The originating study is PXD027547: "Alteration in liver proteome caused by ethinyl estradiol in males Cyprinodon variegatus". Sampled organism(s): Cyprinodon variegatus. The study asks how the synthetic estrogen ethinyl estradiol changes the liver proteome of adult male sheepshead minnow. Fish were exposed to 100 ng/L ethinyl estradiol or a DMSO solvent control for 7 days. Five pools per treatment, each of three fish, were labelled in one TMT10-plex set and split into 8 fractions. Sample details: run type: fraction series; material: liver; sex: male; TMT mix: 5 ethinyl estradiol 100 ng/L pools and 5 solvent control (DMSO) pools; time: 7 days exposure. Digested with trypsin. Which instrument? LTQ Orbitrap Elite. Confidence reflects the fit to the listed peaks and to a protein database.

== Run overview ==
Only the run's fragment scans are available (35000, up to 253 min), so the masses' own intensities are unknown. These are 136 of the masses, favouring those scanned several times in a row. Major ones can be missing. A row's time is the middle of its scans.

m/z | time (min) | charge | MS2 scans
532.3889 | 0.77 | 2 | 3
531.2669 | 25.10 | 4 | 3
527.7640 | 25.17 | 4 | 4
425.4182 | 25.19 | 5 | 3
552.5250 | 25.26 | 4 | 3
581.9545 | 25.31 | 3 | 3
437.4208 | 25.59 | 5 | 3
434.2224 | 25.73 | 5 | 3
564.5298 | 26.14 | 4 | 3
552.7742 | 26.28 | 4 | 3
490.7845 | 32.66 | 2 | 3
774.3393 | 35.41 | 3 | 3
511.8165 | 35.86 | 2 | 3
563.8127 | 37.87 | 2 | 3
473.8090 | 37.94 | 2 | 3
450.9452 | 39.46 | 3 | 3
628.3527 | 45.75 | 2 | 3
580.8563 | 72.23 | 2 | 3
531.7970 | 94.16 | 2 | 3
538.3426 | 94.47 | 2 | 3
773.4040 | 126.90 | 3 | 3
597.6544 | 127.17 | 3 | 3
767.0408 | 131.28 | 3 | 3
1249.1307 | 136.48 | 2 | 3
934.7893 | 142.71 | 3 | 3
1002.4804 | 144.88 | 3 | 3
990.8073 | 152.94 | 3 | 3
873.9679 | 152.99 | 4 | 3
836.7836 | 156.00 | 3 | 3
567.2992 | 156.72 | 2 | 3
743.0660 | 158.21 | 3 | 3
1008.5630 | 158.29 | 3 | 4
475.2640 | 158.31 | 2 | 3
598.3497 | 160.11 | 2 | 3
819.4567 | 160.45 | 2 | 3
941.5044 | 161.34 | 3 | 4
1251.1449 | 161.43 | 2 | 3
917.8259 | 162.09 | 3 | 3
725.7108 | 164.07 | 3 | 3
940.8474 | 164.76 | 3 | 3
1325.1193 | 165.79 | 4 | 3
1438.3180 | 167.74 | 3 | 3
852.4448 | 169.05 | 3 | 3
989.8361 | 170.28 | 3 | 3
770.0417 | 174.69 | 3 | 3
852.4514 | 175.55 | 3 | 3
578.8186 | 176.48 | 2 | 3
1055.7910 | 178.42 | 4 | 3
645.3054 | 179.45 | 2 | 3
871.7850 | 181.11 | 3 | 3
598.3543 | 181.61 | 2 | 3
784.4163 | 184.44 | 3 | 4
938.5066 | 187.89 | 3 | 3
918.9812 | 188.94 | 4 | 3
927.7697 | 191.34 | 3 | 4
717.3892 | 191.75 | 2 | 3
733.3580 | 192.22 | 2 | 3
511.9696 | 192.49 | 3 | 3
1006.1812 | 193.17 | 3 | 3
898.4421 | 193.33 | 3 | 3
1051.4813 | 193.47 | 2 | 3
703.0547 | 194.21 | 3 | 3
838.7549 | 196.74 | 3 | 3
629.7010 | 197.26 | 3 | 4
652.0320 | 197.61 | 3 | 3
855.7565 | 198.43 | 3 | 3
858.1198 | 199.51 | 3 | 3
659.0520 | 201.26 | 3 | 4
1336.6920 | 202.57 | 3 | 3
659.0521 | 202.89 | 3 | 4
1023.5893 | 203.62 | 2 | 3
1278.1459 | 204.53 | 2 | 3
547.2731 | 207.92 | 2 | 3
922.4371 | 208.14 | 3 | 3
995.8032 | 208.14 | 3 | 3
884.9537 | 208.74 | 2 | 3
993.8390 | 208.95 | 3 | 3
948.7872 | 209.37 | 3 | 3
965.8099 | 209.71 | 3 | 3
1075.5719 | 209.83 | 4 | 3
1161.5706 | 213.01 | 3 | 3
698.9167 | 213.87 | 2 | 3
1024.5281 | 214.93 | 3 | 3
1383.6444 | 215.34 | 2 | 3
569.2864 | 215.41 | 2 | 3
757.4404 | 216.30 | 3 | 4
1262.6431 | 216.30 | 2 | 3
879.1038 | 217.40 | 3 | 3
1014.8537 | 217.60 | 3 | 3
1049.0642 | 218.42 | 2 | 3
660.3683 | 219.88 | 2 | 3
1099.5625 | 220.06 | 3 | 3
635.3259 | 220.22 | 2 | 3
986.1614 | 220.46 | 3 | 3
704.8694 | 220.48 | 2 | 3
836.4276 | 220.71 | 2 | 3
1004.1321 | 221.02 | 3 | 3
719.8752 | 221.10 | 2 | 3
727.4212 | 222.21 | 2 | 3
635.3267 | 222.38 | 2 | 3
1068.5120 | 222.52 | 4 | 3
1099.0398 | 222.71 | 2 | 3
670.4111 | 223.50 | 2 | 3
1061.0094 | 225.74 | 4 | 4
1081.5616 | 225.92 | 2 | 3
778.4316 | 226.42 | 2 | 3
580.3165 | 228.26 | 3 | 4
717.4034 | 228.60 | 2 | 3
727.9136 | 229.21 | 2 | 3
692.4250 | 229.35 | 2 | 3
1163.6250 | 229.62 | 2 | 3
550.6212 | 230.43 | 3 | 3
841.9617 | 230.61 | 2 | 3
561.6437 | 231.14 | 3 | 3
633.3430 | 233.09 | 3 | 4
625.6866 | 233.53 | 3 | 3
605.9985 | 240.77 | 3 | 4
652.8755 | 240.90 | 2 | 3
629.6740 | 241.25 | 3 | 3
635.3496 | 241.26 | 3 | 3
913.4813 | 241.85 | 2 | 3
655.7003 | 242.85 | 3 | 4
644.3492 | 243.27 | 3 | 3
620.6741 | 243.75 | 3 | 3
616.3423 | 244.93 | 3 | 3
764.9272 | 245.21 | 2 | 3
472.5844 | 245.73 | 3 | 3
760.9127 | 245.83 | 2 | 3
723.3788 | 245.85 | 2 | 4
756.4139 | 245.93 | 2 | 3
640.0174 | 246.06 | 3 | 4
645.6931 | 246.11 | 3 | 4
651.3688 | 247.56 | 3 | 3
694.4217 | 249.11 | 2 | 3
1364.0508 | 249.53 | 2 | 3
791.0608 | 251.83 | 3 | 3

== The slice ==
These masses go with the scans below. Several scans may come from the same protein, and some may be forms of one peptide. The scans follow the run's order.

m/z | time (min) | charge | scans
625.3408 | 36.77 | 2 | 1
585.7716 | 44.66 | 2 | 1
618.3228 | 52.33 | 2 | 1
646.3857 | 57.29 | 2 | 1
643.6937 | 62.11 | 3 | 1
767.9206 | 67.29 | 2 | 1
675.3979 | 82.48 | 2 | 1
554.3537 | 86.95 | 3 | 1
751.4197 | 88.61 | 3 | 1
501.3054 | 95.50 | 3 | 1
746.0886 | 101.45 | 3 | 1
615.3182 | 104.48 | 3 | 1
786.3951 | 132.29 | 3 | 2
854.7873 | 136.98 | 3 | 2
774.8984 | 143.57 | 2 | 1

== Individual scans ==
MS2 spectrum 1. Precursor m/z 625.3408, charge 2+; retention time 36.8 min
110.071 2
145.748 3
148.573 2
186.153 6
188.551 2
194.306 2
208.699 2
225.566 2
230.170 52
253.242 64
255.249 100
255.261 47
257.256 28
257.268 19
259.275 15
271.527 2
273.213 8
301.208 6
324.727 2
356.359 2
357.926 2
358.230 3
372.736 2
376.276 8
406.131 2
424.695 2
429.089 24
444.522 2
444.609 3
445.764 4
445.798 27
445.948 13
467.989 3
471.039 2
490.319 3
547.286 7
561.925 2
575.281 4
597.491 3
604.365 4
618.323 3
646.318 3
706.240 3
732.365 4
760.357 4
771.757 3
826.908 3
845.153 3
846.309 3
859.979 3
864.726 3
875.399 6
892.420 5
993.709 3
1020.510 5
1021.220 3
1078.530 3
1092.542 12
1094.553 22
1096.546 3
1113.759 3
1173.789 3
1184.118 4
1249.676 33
Plausible peptides: {"(+229.16)-AGGC(+57.02)ANNK(+229.16)": 0.90}
Peak assignments:
110.071 2 none
145.748 3 none
148.573 2 none
186.153 6 none
188.551 2 none
194.306 2 none
208.699 2 none
225.566 2 none
230.170 52 cleaved tag
253.242 64 none
255.249 100 none
255.261 47 none
257.256 28 none
257.268 19 none
259.275 15 none
271.527 2 none
273.213 8 a1
301.208 6 b1
324.727 2 none
356.359 2 none
357.926 2 none
358.230 3 b2
372.736 2 none
376.276 8 y1
406.131 2 none
424.695 2 none
429.089 24 none
444.522 2 none
444.609 3 none
445.764 4 none
445.798 27 none
445.948 13 none
467.989 3 none
471.039 2 none
490.319 3 y2
547.286 7 a4
561.925 2 none
575.281 4 b4
597.491 3 none
604.365 4 y3
618.323 3 a5
646.318 3 b5
706.240 3 none
732.365 4 a6
760.357 4 b6
771.757 3 none
826.908 3 none
845.153 3 none
846.309 3 none
859.979 3 none
864.726 3 none
875.399 6 none
892.420 5 none
993.709 3 none
1020.510 5 none
1021.220 3 none
1078.530 3 none
1092.542 12 none
1094.553 22 none
1096.546 3 none
1113.759 3 none
1173.789 3 none
1184.118 4 none
1249.676 33 prec

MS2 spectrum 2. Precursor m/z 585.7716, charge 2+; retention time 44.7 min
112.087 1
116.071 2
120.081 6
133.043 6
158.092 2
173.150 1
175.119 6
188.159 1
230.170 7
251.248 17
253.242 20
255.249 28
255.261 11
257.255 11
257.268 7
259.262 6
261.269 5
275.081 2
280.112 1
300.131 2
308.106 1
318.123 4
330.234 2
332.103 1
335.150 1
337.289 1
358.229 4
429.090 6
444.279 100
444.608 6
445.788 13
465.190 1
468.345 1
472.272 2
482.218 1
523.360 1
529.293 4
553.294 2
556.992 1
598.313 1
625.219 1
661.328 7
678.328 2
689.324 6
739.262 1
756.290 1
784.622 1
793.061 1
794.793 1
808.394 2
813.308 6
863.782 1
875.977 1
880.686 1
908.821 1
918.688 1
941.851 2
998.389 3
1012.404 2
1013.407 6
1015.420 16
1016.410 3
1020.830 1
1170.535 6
Plausible peptides: {"(+229.16)-QGGGC(+57.02)FC(+57.02)R": 0.99}
Peak assignments:
112.087 1 Imm-R-NH3
116.071 2 none
120.081 6 Imm-F
133.043 6 Imm-C(cam)
158.092 2 y1-NH3
173.150 1 none
175.119 6 y1
188.159 1 none
230.170 7 cleaved tag
251.248 17 none
253.242 20 none
255.249 28 none
255.261 11 none
257.255 11 none
257.268 7 none
259.262 6 none
261.269 5 none
275.081 2 int. GGC(+57.02)
280.112 1 int. C(+57.02)F-CO
300.131 2 none
308.106 1 int. C(+57.02)F
318.123 4 y2-NH3
330.234 2 a1
332.103 1 int. GGGC(+57.02)
335.150 1 y2
337.289 1 none
358.229 4 b1
429.090 6 none
444.279 100 a3
444.608 6 none
445.788 13 none
465.190 1 y3-NH3
468.345 1 none
472.272 2 b3
482.218 1 y3
523.360 1 none
529.293 4 b4
553.294 2 none
556.992 1 none
598.313 1 none
625.219 1 y4-NH3
661.328 7 a5
678.328 2 none
689.324 6 b5
739.262 1 y6-NH3
756.290 1 y6
784.622 1 none
793.061 1 none
794.793 1 none
808.394 2 none
813.308 6 y7
863.782 1 none
875.977 1 none
880.686 1 none
908.821 1 none
918.688 1 none
941.851 2 none
998.389 3 none
1012.404 2 none
1013.407 6 none
1015.420 16 none
1016.410 3 none
1020.830 1 none
1170.535 6 prec

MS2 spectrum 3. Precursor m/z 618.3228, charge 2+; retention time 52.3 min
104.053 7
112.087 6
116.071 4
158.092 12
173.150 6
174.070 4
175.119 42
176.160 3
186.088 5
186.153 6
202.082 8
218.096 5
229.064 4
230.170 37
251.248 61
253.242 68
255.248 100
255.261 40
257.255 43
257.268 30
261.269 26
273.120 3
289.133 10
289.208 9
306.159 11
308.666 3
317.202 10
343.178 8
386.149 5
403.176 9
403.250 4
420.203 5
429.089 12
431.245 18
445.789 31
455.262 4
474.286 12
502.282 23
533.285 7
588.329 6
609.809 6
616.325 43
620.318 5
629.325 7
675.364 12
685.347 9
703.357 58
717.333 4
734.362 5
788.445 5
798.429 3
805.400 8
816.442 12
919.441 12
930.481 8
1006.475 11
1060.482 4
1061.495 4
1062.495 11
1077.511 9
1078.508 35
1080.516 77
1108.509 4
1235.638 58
Plausible peptides: {"(+229.16)-SNANSLNMR": 0.99}
Peak assignments:
104.053 7 Imm-M
112.087 6 Imm-R-NH3
116.071 4 none
158.092 12 y1-NH3
173.150 6 none
174.070 4 none
175.119 42 y1
176.160 3 none
186.088 5 none
186.153 6 none
202.082 8 none
218.096 5 none
229.064 4 none
230.170 37 cleaved tag
251.248 61 none
253.242 68 none
255.248 100 none
255.261 40 none
257.255 43 none
257.268 30 none
261.269 26 none
273.120 3 int. ANS
289.133 10 y2-NH3
289.208 9 a1
306.159 11 y2
308.666 3 none
317.202 10 b1
343.178 8 none
386.149 5 none
403.176 9 y3-NH3
403.250 4 a2
420.203 5 y3
429.089 12 none
431.245 18 b2
445.789 31 none
455.262 4 none
474.286 12 a3
502.282 23 b3
533.285 7 y4
588.329 6 a4
609.809 6 prec-NH3 2+
616.325 43 b4
620.318 5 y5
629.325 7 none
675.364 12 a5
685.347 9 b5-H2O
703.357 58 b5
717.333 4 y6-NH3
734.362 5 y6
788.445 5 a6
798.429 3 b6-H2O
805.400 8 y7
816.442 12 b6
919.441 12 y8
930.481 8 b7
1006.475 11 none
1060.482 4 none
1061.495 4 none
1062.495 11 none
1077.511 9 none
1078.508 35 none
1080.516 77 none
1108.509 4 none
1235.638 58 prec

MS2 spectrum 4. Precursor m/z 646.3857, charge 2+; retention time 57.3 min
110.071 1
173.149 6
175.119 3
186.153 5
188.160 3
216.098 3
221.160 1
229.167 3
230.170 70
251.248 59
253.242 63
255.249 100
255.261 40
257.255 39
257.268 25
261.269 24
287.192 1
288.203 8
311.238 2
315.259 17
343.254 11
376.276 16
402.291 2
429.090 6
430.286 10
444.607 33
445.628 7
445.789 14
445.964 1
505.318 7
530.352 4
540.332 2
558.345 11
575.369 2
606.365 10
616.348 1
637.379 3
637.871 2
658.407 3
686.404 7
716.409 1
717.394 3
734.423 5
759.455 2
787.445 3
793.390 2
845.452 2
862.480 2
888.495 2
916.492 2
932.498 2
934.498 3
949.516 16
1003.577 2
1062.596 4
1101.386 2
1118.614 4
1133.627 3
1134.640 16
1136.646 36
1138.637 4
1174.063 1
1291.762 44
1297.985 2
Plausible peptides: {"(+229.16)-ISQQTEK(+229.16)": 0.90}
Peak assignments:
110.071 1 none
173.149 6 none
175.119 3 none
186.153 5 none
188.160 3 none
216.098 3 none
221.160 1 none
229.167 3 none
230.170 70 cleaved tag
251.248 59 none
253.242 63 none
255.249 100 none
255.261 40 none
257.255 39 none
257.268 25 none
261.269 24 none
287.192 1 none
288.203 8 none
311.238 2 none
315.259 17 a1
343.254 11 b1
376.276 16 y1
402.291 2 a2
429.090 6 none
430.286 10 b2
444.607 33 none
445.628 7 none
445.789 14 none
445.964 1 none
505.318 7 y2
530.352 4 a3
540.332 2 b3-H2O
558.345 11 b3
575.369 2 none
606.365 10 y3
616.348 1 none
637.379 3 prec-H2O 2+
637.871 2 prec-NH3 2+
658.407 3 a4
686.404 7 b4
716.409 1 y4-H2O
717.394 3 y4-NH3
734.423 5 y4
759.455 2 a5
787.445 3 b5
793.390 2 none
845.452 2 y5-NH3
862.480 2 y5
888.495 2 a6
916.492 2 b6
932.498 2 none
934.498 3 none
949.516 16 y6
1003.577 2 none
1062.596 4 none
1101.386 2 none
1118.614 4 none
1133.627 3 none
1134.640 16 none
1136.646 36 none
1138.637 4 none
1174.063 1 none
1291.762 44 prec
1297.985 2 none

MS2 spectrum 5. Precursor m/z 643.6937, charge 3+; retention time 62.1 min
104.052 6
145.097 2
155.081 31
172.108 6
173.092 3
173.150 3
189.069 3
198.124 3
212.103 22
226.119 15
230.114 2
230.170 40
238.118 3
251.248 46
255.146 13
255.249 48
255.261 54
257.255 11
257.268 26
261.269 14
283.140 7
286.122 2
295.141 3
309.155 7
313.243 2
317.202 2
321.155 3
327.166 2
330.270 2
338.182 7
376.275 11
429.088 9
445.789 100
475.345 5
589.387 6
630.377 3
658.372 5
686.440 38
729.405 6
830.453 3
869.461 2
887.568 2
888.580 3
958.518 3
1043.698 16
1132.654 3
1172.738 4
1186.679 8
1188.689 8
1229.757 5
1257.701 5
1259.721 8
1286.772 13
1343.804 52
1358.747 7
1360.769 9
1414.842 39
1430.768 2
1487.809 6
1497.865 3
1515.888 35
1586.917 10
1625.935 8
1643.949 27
Plausible peptides: {"MGPGATAGGGEK(+229.16)PNVK(+229.16)": 0.99}
Peak assignments:
104.052 6 Imm-M
145.097 2 none
155.081 31 none
172.108 6 none
173.092 3 none
173.150 3 none
189.069 3 b2
198.124 3 none
212.103 22 int. GPG
226.119 15 int. PGA
230.114 2 int. GAT
230.170 40 cleaved tag
238.118 3 none
251.248 46 none
255.146 13 none
255.249 48 none
255.261 54 none
257.255 11 none
257.268 26 none
261.269 14 none
283.140 7 int. GPGA
286.122 2 b3
295.141 3 none
309.155 7 none
313.243 2 none
317.202 2 none
321.155 3 none
327.166 2 int. PGAT
330.270 2 none
338.182 7 none
376.275 11 y1
429.088 9 none
445.789 100 none
475.345 5 y2
589.387 6 y3
630.377 3 none
658.372 5 none
686.440 38 y4
729.405 6 none
830.453 3 none
869.461 2 none
887.568 2 none
888.580 3 none
958.518 3 none
1043.698 16 y5
1132.654 3 none
1172.738 4 y6
1186.679 8 none
1188.689 8 none
1229.757 5 y7
1257.701 5 none
1259.721 8 none
1286.772 13 y8
1343.804 52 y9
1358.747 7 none
1360.769 9 none
1414.842 39 y10
1430.768 2 none
1487.809 6 none
1497.865 3 y11-H2O
1515.888 35 y11
1586.917 10 y12
1625.935 8 y13-H2O
1643.949 27 y13

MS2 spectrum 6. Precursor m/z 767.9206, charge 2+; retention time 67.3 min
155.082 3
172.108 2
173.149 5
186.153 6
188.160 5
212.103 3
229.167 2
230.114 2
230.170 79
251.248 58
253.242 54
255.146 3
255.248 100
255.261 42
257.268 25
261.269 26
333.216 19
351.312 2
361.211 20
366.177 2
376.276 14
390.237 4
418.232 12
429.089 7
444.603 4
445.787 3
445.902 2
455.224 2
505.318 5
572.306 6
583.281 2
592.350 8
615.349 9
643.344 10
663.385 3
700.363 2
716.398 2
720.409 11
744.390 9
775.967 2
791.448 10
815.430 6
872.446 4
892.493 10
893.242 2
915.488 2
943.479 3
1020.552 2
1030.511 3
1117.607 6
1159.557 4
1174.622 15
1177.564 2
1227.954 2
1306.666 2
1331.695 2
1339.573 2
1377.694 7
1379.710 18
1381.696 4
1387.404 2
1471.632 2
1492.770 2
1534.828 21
Plausible peptides: {"(+229.16)-MGPGATAGASEK(+229.16)": 0.99}
Peak assignments:
155.082 3 none
172.108 2 none
173.149 5 none
186.153 6 none
188.160 5 none
212.103 3 int. GPG
229.167 2 none
230.114 2 int. GAT
230.170 79 cleaved tag
251.248 58 none
253.242 54 none
255.146 3 none
255.248 100 none
255.261 42 none
257.268 25 none
261.269 26 none
333.216 19 a1
351.312 2 none
361.211 20 b1
366.177 2 none
376.276 14 y1
390.237 4 a2
418.232 12 b2
429.089 7 none
444.603 4 none
445.787 3 none
445.902 2 none
455.224 2 int. PGATAG
505.318 5 y2
572.306 6 b4
583.281 2 none
592.350 8 y3
615.349 9 a5
643.344 10 b5
663.385 3 y4
700.363 2 none
716.398 2 a6
720.409 11 y5
744.390 9 b6
775.967 2 none
791.448 10 y6
815.430 6 b7
872.446 4 b8
892.493 10 y7
893.242 2 none
915.488 2 a9
943.479 3 b9
1020.552 2 y9
1030.511 3 b10
1117.607 6 y10
1159.557 4 b11
1174.622 15 y11
1177.564 2 none
1227.954 2 none
1306.666 2 none
1331.695 2 none
1339.573 2 none
1377.694 7 none
1379.710 18 none
1381.696 4 none
1387.404 2 none
1471.632 2 none
1492.770 2 none
1534.828 21 prec

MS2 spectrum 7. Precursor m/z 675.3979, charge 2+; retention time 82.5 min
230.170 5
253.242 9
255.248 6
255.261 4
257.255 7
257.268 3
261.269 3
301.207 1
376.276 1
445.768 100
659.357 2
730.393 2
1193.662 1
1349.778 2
Plausible peptides: {"(+229.16)-AQTEALMK(+229.16)": 0.85}
Peak assignments:
230.170 5 cleaved tag
253.242 9 none
255.248 6 none
255.261 4 none
257.255 7 none
257.268 3 none
261.269 3 none
301.207 1 b1
376.276 1 y1
445.768 100 none
659.357 2 b4
730.393 2 b5
1193.662 1 none
1349.778 2 prec

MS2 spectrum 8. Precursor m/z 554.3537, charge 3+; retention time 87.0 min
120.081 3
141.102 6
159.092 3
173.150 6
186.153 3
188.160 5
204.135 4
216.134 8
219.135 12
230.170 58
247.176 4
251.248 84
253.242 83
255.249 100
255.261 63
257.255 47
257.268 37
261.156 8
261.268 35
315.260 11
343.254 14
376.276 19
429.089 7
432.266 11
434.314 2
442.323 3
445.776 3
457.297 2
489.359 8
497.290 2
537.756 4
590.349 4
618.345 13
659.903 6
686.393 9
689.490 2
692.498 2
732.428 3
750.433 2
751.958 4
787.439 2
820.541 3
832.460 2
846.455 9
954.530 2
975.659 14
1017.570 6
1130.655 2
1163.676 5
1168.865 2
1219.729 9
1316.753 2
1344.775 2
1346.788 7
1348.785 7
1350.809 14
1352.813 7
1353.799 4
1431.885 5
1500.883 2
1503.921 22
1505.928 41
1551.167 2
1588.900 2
Plausible peptides: {"(+229.16)-IVEDEK(+229.16)LK(+229.16)": 0.75}
Peak assignments:
120.081 3 none
141.102 6 none
159.092 3 none
173.150 6 none
186.153 3 none
188.160 5 none
204.135 4 none
216.134 8 none
219.135 12 none
230.170 58 cleaved tag
247.176 4 none
251.248 84 none
253.242 83 none
255.249 100 none
255.261 63 none
257.255 47 none
257.268 37 none
261.156 8 none
261.268 35 none
315.260 11 a1
343.254 14 b1
376.276 19 y1
429.089 7 none
432.266 11 none
434.314 2 none
442.323 3 b2
445.776 3 none
457.297 2 none
489.359 8 y2
497.290 2 none
537.756 4 none
590.349 4 none
618.345 13 none
659.903 6 y7 2+
686.393 9 b4
689.490 2 none
692.498 2 none
732.428 3 none
750.433 2 none
751.958 4 none
787.439 2 none
820.541 3 none
832.460 2 none
846.455 9 none
954.530 2 none
975.659 14 y4
1017.570 6 none
1130.655 2 none
1163.676 5 none
1168.865 2 none
1219.729 9 y6
1316.753 2 none
1344.775 2 none
1346.788 7 none
1348.785 7 none
1350.809 14 none
1352.813 7 none
1353.799 4 none
1431.885 5 none
1500.883 2 none
1503.921 22 none
1505.928 41 none
1551.167 2 none
1588.900 2 none

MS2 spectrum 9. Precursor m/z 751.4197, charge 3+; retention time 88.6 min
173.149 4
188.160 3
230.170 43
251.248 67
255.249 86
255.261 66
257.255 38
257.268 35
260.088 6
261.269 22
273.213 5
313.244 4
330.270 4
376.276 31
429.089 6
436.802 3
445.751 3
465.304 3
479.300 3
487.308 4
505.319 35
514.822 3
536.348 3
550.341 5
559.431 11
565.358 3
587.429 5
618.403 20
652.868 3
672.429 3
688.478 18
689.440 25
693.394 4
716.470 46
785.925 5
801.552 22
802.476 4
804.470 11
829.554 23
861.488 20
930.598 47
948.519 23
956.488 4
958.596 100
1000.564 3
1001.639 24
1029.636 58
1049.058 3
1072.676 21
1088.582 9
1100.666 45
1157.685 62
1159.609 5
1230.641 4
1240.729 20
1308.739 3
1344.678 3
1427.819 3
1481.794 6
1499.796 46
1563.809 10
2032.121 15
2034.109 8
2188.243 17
Plausible peptides: {"(+229.16)-K(+229.16)ELEAAGM(+15.99)SGDALEK(+229.16)": 0.99}
Peak assignments:
173.149 4 none
188.160 3 none
230.170 43 cleaved tag
251.248 67 none
255.249 86 none
255.261 66 none
257.255 38 none
257.268 35 none
260.088 6 int. SGD
261.269 22 none
273.213 5 none
313.244 4 none
330.270 4 none
376.276 31 y1
429.089 6 none
436.802 3 none
445.751 3 none
465.304 3 none
479.300 3 none
487.308 4 y2-H2O
505.319 35 y2
514.822 3 none
536.348 3 none
550.341 5 none
559.431 11 a1
565.358 3 none
587.429 5 b1
618.403 20 y3
652.868 3 b8 2+
672.429 3 none
688.478 18 a2
689.440 25 y4
693.394 4 none
716.470 46 b2
785.925 5 none
801.552 22 a3
802.476 4 none
804.470 11 y5
829.554 23 b3
861.488 20 y6
930.598 47 a4
948.519 23 y7
956.488 4 none
958.596 100 b4
1000.564 3 none
1001.639 24 a5
1029.636 58 b5
1049.058 3 none
1072.676 21 a6
1088.582 9 y9-CH4SO
1100.666 45 b6
1157.685 62 b7
1159.609 5 y10-CH4SO
1230.641 4 none
1240.729 20 b8-CH4SO
1308.739 3 none
1344.678 3 none
1427.819 3 none
1481.794 6 none
1499.796 46 none
1563.809 10 b11
2032.121 15 none
2034.109 8 none
2188.243 17 none

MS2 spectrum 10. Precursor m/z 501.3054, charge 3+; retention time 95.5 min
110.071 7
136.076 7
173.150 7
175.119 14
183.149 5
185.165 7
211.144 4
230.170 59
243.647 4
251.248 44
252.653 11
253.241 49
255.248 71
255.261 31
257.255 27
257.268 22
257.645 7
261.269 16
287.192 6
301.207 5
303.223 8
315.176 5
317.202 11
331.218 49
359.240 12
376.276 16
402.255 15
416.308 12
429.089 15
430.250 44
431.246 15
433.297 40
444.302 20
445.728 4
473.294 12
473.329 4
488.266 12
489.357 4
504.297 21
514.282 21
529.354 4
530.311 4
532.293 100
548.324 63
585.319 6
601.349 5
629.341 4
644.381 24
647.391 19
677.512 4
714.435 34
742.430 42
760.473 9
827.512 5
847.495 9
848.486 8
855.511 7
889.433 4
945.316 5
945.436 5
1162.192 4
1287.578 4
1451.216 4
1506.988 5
Plausible peptides: {"(+229.16)-SNTPILVDGK(+229.16)": 0.99}
Peak assignments:
110.071 7 none
136.076 7 none
173.150 7 none
175.119 14 none
183.149 5 none
185.165 7 none
211.144 4 none
230.170 59 cleaved tag
243.647 4 none
251.248 44 none
252.653 11 none
253.241 49 none
255.248 71 none
255.261 31 none
257.255 27 none
257.268 22 none
257.645 7 none
261.269 16 none
287.192 6 none
301.207 5 none
303.223 8 none
315.176 5 none
317.202 11 b1
331.218 49 none
359.240 12 none
376.276 16 y1
402.255 15 none
416.308 12 none
429.089 15 none
430.250 44 none
431.246 15 b2
433.297 40 y2
444.302 20 none
445.728 4 none
473.294 12 none
473.329 4 none
488.266 12 none
489.357 4 none
504.297 21 a3
514.282 21 b3-H2O
529.354 4 none
530.311 4 y3-H2O
532.293 100 b3
548.324 63 y3
585.319 6 none
601.349 5 a4
629.341 4 b4
644.381 24 none
647.391 19 y4
677.512 4 none
714.435 34 a5
742.430 42 b5
760.473 9 y5
827.512 5 a6
847.495 9 none
848.486 8 none
855.511 7 b6
889.433 4 none
945.316 5 none
945.436 5 none
1162.192 4 none
1287.578 4 none
1451.216 4 none
1506.988 5 none

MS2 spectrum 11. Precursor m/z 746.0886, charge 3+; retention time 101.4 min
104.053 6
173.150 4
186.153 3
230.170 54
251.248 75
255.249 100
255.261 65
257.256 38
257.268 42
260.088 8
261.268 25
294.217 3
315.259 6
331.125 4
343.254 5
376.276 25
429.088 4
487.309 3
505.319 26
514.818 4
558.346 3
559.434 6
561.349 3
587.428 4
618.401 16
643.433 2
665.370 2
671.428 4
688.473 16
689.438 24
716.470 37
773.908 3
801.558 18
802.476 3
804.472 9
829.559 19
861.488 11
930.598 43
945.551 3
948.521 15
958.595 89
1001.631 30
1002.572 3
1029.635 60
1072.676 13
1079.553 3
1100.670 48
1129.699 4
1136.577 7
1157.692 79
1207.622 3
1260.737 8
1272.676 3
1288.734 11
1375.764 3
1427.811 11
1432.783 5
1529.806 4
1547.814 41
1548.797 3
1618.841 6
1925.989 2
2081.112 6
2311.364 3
Relative to scan 9, the neutral mass is about 15.99 Da lighter. Shared peaks include that scan's b7, y1, y2, y3, y4, y5, y6 and y7. Shifted by that mass: that scan's b11 to 1547.81.
Plausible peptides: {"(+229.16)-K(+229.16)ELEAAGMSGDALEK(+229.16)": 0.99}
Peak assignments:
104.053 6 Imm-M
173.150 4 none
186.153 3 none
230.170 54 cleaved tag
251.248 75 none
255.249 100 none
255.261 65 none
257.256 38 none
257.268 42 none
260.088 8 int. SGD
261.268 25 none
294.217 3 b1 2+
315.259 6 none
331.125 4 int. SGDA
343.254 5 none
376.276 25 y1
429.088 4 none
487.309 3 y2-H2O
505.319 26 y2
514.818 4 none
558.346 3 none
559.434 6 a1
561.349 3 none
587.428 4 b1
618.401 16 y3
643.433 2 none
665.370 2 none
671.428 4 y4-H2O
688.473 16 a2
689.438 24 y4
716.470 37 b2
773.908 3 none
801.558 18 a3
802.476 3 none
804.472 9 y5
829.559 19 b3
861.488 11 y6
930.598 43 a4
945.551 3 none
948.521 15 y7
958.595 89 b4
1001.631 30 none
1002.572 3 none
1029.635 60 b5
1072.676 13 a6
1079.553 3 y8
1100.670 48 b6
1129.699 4 a7
1136.577 7 y9
1157.692 79 b7
1207.622 3 y10
1260.737 8 a8
1272.676 3 none
1288.734 11 b8
1375.764 3 b9
1427.811 11 none
1432.783 5 b10
1529.806 4 b11-H2O
1547.814 41 b11
1548.797 3 none
1618.841 6 b12
1925.989 2 none
2081.112 6 none
2311.364 3 none

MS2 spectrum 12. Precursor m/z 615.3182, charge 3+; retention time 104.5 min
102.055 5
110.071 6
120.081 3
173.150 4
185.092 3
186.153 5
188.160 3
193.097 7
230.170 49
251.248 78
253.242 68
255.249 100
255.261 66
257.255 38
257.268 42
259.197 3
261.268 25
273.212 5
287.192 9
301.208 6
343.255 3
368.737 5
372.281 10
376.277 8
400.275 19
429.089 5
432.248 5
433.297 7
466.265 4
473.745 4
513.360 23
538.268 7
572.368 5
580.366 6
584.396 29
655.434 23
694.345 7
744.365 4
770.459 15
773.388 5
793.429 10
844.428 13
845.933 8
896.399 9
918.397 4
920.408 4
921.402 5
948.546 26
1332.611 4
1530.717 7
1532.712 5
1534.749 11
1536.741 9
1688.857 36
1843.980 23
Plausible peptides: {"(+229.16)-AMFDSDPDRFGK(+229.16)": 0.90}
Peak assignments:
102.055 5 none
110.071 6 none
120.081 3 Imm-F
173.150 4 none
185.092 3 none
186.153 5 none
188.160 3 none
193.097 7 none
230.170 49 cleaved tag
251.248 78 none
253.242 68 none
255.249 100 none
255.261 66 none
257.255 38 none
257.268 42 none
259.197 3 none
261.268 25 none
273.212 5 a1
287.192 9 none
301.208 6 b1
343.255 3 none
368.737 5 y4 2+
372.281 10 none
376.277 8 y1
400.275 19 none
429.089 5 none
432.248 5 b2
433.297 7 y2
466.265 4 y6-NH3 2+
473.745 4 none
513.360 23 none
538.268 7 none
572.368 5 none
580.366 6 y3
584.396 29 none
655.434 23 none
694.345 7 b4
744.365 4 none
770.459 15 none
773.388 5 none
793.429 10 none
844.428 13 none
845.933 8 none
896.399 9 b6
918.397 4 none
920.408 4 none
921.402 5 none
948.546 26 y6
1332.611 4 none
1530.717 7 none
1532.712 5 none
1534.749 11 none
1536.741 9 none
1688.857 36 none
1843.980 23 none

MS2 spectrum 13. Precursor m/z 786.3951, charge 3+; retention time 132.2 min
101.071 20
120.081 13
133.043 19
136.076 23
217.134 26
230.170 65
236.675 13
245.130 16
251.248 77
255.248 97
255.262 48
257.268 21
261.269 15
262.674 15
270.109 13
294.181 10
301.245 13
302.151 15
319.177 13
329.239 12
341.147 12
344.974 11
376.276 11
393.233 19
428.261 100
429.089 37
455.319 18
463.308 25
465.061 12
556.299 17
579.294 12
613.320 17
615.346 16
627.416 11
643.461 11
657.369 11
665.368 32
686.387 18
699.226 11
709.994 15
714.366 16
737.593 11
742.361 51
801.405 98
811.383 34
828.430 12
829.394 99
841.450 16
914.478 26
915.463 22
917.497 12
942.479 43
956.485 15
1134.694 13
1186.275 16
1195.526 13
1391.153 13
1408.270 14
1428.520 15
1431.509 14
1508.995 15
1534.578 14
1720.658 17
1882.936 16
Plausible peptides: {"(+229.16)-YYGESLPFGQASYSDSK(+229.16)": 0.99}
Peak assignments:
101.071 20 Imm-Q
120.081 13 Imm-F
133.043 19 none
136.076 23 Imm-Y
217.134 26 none
230.170 65 cleaved tag
236.675 13 none
245.130 16 none
251.248 77 none
255.248 97 none
255.262 48 none
257.268 21 none
261.269 15 none
262.674 15 none
270.109 13 none
294.181 10 none
301.245 13 none
302.151 15 int. PFG
319.177 13 none
329.239 12 none
341.147 12 none
344.974 11 none
376.276 11 y1
393.233 19 b1
428.261 100 none
429.089 37 none
455.319 18 none
463.308 25 y2
465.061 12 none
556.299 17 b2
579.294 12 none
613.320 17 b3
615.346 16 none
627.416 11 none
643.461 11 none
657.369 11 none
665.368 32 y4
686.387 18 none
699.226 11 none
709.994 15 none
714.366 16 a4
737.593 11 none
742.361 51 b4
801.405 98 none
811.383 34 b5-H2O
828.430 12 y5
829.394 99 b5
841.450 16 none
914.478 26 a6
915.463 22 y6
917.497 12 none
942.479 43 b6
956.485 15 none
1134.694 13 none
1186.275 16 none
1195.526 13 none
1391.153 13 none
1408.270 14 none
1428.520 15 none
1431.509 14 none
1508.995 15 none
1534.578 14 none
1720.658 17 none
1882.936 16 none

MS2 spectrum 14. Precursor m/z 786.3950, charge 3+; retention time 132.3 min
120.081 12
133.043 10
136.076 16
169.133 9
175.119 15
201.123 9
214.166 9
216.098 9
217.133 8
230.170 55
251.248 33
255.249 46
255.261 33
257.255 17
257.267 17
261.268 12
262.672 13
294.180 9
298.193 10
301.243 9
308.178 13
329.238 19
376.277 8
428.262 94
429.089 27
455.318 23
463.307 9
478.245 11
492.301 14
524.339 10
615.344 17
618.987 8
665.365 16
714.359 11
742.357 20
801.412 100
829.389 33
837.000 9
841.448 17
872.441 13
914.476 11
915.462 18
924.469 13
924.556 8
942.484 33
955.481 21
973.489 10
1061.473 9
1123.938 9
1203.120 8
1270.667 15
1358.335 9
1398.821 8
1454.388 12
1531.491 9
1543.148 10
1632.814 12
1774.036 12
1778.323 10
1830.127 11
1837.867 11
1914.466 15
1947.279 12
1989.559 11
Same precursor as scan 13 and at about the same time. Recurring here: that scan's b4, b5, b6, y1, y2, y4 and y6.
Plausible peptides: {"(+229.16)-YYGESLPFGQASYSDSK(+229.16)": 0.90}
Peak assignments:
120.081 12 Imm-F
133.043 10 none
136.076 16 Imm-Y
169.133 9 none
175.119 15 none
201.123 9 none
214.166 9 none
216.098 9 none
217.133 8 none
230.170 55 cleaved tag
251.248 33 none
255.249 46 none
255.261 33 none
257.255 17 none
257.267 17 none
261.268 12 none
262.672 13 none
294.180 9 none
298.193 10 none
301.243 9 none
308.178 13 none
329.238 19 none
376.277 8 y1
428.262 94 none
429.089 27 none
455.318 23 none
463.307 9 y2
478.245 11 none
492.301 14 none
524.339 10 none
615.344 17 none
618.987 8 none
665.365 16 y4
714.359 11 none
742.357 20 b4
801.412 100 none
829.389 33 b5
837.000 9 none
841.448 17 none
872.441 13 none
914.476 11 a6
915.462 18 y6
924.469 13 b6-H2O
924.556 8 none
942.484 33 b6
955.481 21 none
973.489 10 none
1061.473 9 none
1123.938 9 none
1203.120 8 none
1270.667 15 none
1358.335 9 none
1398.821 8 none
1454.388 12 none
1531.491 9 none
1543.148 10 none
1632.814 12 none
1774.036 12 none
1778.323 10 none
1830.127 11 none
1837.867 11 none
1914.466 15 none
1947.279 12 none
1989.559 11 none

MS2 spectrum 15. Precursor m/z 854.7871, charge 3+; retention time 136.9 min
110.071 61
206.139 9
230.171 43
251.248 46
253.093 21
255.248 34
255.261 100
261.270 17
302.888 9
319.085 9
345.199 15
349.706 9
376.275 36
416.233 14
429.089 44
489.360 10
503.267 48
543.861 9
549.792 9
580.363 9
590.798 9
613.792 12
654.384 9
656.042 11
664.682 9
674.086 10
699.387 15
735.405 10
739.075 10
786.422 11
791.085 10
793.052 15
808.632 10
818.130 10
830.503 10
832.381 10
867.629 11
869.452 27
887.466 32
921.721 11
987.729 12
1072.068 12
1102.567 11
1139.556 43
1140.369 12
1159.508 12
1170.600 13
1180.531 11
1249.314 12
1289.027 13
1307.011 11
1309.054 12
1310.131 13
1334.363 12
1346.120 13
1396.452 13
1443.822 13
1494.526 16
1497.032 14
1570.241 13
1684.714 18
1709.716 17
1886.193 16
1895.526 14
Plausible peptides: {"(+229.16)-DASPVSTHDSSTN(+0.98)GLINFLK(+229.16)": 0.75, "(+229.16)-DASPVSTHDSSTNGLIN(+0.98)FLK(+229.16)": 0.15}
Peak assignments, taking the likeliest candidate:
110.071 61 Imm-H
206.139 9 none
230.171 43 cleaved tag
251.248 46 none
253.093 21 none
255.248 34 none
255.261 100 none
261.270 17 none
302.888 9 none
319.085 9 none
345.199 15 b1
349.706 9 none
376.275 36 y1
416.233 14 b2
429.089 44 none
489.360 10 y2
503.267 48 b3
543.861 9 none
549.792 9 none
580.363 9 none
590.798 9 none
613.792 12 b10 2+
654.384 9 none
656.042 11 none
664.682 9 none
674.086 10 none
699.387 15 b5
735.405 10 none
739.075 10 none
786.422 11 b6
791.085 10 none
793.052 15 none
808.632 10 none
818.130 10 none
830.503 10 none
832.381 10 none
867.629 11 none
869.452 27 b7-H2O
887.466 32 b7
921.721 11 none
987.729 12 none
1072.068 12 none
1102.567 11 none
1139.556 43 b9
1140.369 12 none
1159.508 12 none
1170.600 13 none
1180.531 11 none
1249.314 12 none
1289.027 13 none
1307.011 11 none
1309.054 12 none
1310.131 13 none
1334.363 12 none
1346.120 13 none
1396.452 13 none
1443.822 13 none
1494.526 16 none
1497.032 14 none
1570.241 13 none
1684.714 18 none
1709.716 17 none
1886.193 16 none
1895.526 14 none

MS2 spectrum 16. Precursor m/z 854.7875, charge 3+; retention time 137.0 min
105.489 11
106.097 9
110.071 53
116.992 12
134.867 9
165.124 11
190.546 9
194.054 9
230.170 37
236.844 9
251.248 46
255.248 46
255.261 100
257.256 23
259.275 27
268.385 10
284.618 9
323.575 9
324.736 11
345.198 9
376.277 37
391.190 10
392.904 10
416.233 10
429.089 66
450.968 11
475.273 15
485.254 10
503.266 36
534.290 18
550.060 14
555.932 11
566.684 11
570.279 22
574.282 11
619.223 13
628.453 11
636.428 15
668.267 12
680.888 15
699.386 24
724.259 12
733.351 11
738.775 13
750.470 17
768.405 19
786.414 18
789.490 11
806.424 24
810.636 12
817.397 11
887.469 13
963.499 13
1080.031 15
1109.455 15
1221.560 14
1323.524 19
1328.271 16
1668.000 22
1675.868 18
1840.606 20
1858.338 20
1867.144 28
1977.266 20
Plausible peptides: {"(+229.16)-DASPVSTHDSSTN(+0.98)GLINFLK(+229.16)": 0.90}
Peak assignments:
105.489 11 none
106.097 9 none
110.071 53 Imm-H
116.992 12 none
134.867 9 none
165.124 11 none
190.546 9 none
194.054 9 none
230.170 37 cleaved tag
236.844 9 none
251.248 46 none
255.248 46 none
255.261 100 none
257.256 23 none
259.275 27 none
268.385 10 none
284.618 9 none
323.575 9 none
324.736 11 none
345.198 9 b1
376.277 37 y1
391.190 10 none
392.904 10 none
416.233 10 b2
429.089 66 none
450.968 11 none
475.273 15 a3
485.254 10 b3-H2O
503.266 36 b3
534.290 18 none
550.060 14 none
555.932 11 none
566.684 11 none
570.279 22 b9 2+
574.282 11 none
619.223 13 none
628.453 11 none
636.428 15 y3
668.267 12 none
680.888 15 none
699.386 24 b5
724.259 12 none
733.351 11 none
738.775 13 none
750.470 17 y4
768.405 19 b6-H2O
786.414 18 b6
789.490 11 none
806.424 24 none
810.636 12 none
817.397 11 none
887.469 13 b7
963.499 13 none
1080.031 15 none
1109.455 15 none
1221.560 14 none
1323.524 19 none
1328.271 16 none
1668.000 22 none
1675.868 18 y13
1840.606 20 none
1858.338 20 none
1867.144 28 none
1977.266 20 none

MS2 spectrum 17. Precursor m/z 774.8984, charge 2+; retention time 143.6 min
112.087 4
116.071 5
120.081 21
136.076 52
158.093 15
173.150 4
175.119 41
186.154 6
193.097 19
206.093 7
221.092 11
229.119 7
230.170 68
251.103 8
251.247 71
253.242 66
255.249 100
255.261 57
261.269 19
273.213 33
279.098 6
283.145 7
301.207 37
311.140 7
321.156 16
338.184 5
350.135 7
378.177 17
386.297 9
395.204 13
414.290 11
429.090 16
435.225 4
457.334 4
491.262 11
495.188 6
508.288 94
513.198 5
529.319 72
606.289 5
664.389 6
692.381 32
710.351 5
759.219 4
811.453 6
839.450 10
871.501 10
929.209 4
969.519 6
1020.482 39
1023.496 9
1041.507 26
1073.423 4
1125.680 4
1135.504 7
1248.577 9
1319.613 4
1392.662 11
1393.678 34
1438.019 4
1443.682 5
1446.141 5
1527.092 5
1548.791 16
Plausible peptides: {"(+229.16)-ALDYFSDIGYR": 0.99}
Peak assignments:
112.087 4 Imm-R-NH3
116.071 5 none
120.081 21 Imm-F
136.076 52 Imm-Y
158.093 15 y1-NH3
173.150 4 none
175.119 41 y1
186.154 6 none
193.097 19 int. GY-CO
206.093 7 none
221.092 11 int. GY
229.119 7 int. LD
230.170 68 cleaved tag
251.103 8 int. DY-CO
251.247 71 none
253.242 66 none
255.249 100 none
255.261 57 none
261.269 19 none
273.213 33 a1
279.098 6 int. DY
283.145 7 int. YF-CO
301.207 37 b1
311.140 7 int. YF
321.156 16 y2-NH3
338.184 5 y2
350.135 7 int. FSD
378.177 17 y3-NH3
386.297 9 a2
395.204 13 y3
414.290 11 b2
429.090 16 none
435.225 4 none
457.334 4 none
491.262 11 y4-NH3
495.188 6 none
508.288 94 y4
513.198 5 int. DYFS
529.319 72 b3
606.289 5 y5-NH3
664.389 6 a4
692.381 32 b4
710.351 5 y6
759.219 4 none
811.453 6 a5
839.450 10 b5
871.501 10 none
929.209 4 none
969.519 6 none
1020.482 39 y8
1023.496 9 b7-H2O
1041.507 26 b7
1073.423 4 none
1125.680 4 none
1135.504 7 y9
1248.577 9 none
1319.613 4 none
1392.662 11 none
1393.678 34 none
1438.019 4 none
1443.682 5 none
1446.141 5 none
1527.092 5 none
1548.791 16 prec

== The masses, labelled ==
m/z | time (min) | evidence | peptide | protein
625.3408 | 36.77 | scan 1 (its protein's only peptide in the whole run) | (+229.16)-AGGC(+57.02)ANNK(+229.16) | Calpain 5a (A0A3Q2CNS0) (rests on one peptide)
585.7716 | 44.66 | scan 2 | (+229.16)-QGGGC(+57.02)FC(+57.02)R | ATP-binding cassette, sub-family G (WHITE), member 2a (A0A3Q2GG84)
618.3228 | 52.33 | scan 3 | (+229.16)-SNANSLNMR | Glucose-6-phosphate isomerase (A0A3Q2G2P3)
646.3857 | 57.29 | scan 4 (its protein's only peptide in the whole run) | (+229.16)-ISQQTEK(+229.16) | Programmed cell death protein 5 (A0A3Q2DEA4) (rests on one peptide)
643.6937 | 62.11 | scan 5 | MGPGATAGGGEK(+229.16)PNVK(+229.16) | a variant or close relative of RAB1A, member RAS oncogene family a (A0A3Q2EJ42)
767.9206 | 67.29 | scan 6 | (+229.16)-MGPGATAGASEK(+229.16) | RAB1A, member RAS oncogene family a (A0A3Q2EJ42)
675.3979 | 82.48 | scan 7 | (+229.16)-AQTEALMK(+229.16) | Glucose-6-phosphate isomerase (A0A3Q2G2P3)
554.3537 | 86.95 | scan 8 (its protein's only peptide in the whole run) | (+229.16)-IVEDEK(+229.16)LK(+229.16) (uncertain) | SAP domain-containing ribonucleoprotein (A0A3Q2CTR2), if the peptide is right (rests on one peptide)
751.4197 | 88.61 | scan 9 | (+229.16)-K(+229.16)ELEAAGM(+15.99)SGDALEK(+229.16) | Glucose-6-phosphate isomerase (A0A3Q2G2P3)
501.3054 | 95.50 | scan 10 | (+229.16)-SNTPILVDGK(+229.16) | Glucose-6-phosphate isomerase (A0A3Q2G2P3)
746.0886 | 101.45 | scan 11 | (+229.16)-K(+229.16)ELEAAGMSGDALEK(+229.16) | Glucose-6-phosphate isomerase (A0A3Q2G2P3)
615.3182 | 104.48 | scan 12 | (+229.16)-AMFDSDPDRFGK(+229.16) | Glucose-6-phosphate isomerase (A0A3Q2G2P3)
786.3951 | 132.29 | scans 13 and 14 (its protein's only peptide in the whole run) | (+229.16)-YYGESLPFGQASYSDSK(+229.16) | Lysosomal Pro-X carboxypeptidase (A0A3Q2GN20) (rests on one peptide)
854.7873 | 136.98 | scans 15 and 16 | (+229.16)-DASPVSTHDSSTN(+0.98)GLINFLK(+229.16) | Glucose-6-phosphate isomerase (A0A3Q2G2P3)
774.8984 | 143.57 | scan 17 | (+229.16)-ALDYFSDIGYR | ATP-binding cassette, sub-family G (WHITE), member 2a (A0A3Q2GG84)

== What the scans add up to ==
- Scans 2 and 17: 2 peptides of ATP-binding cassette, sub-family G (WHITE), member 2a (A0A3Q2GG84). These scans cover residues 37-44 and 262-272 of its 638 residues.
- Scans 3, 7, 9, 10, 11, 12, 15 and 16: 6 peptides of Glucose-6-phosphate isomerase (A0A3Q2G2P3). These scans cover residues 18-38, 106-115, 430-437, 446-460 and 530-549 of its 553 residues.
- Scans 5 and 6: 2 peptides of RAB1A, member RAS oncogene family a (A0A3Q2EJ42) or of its close relatives.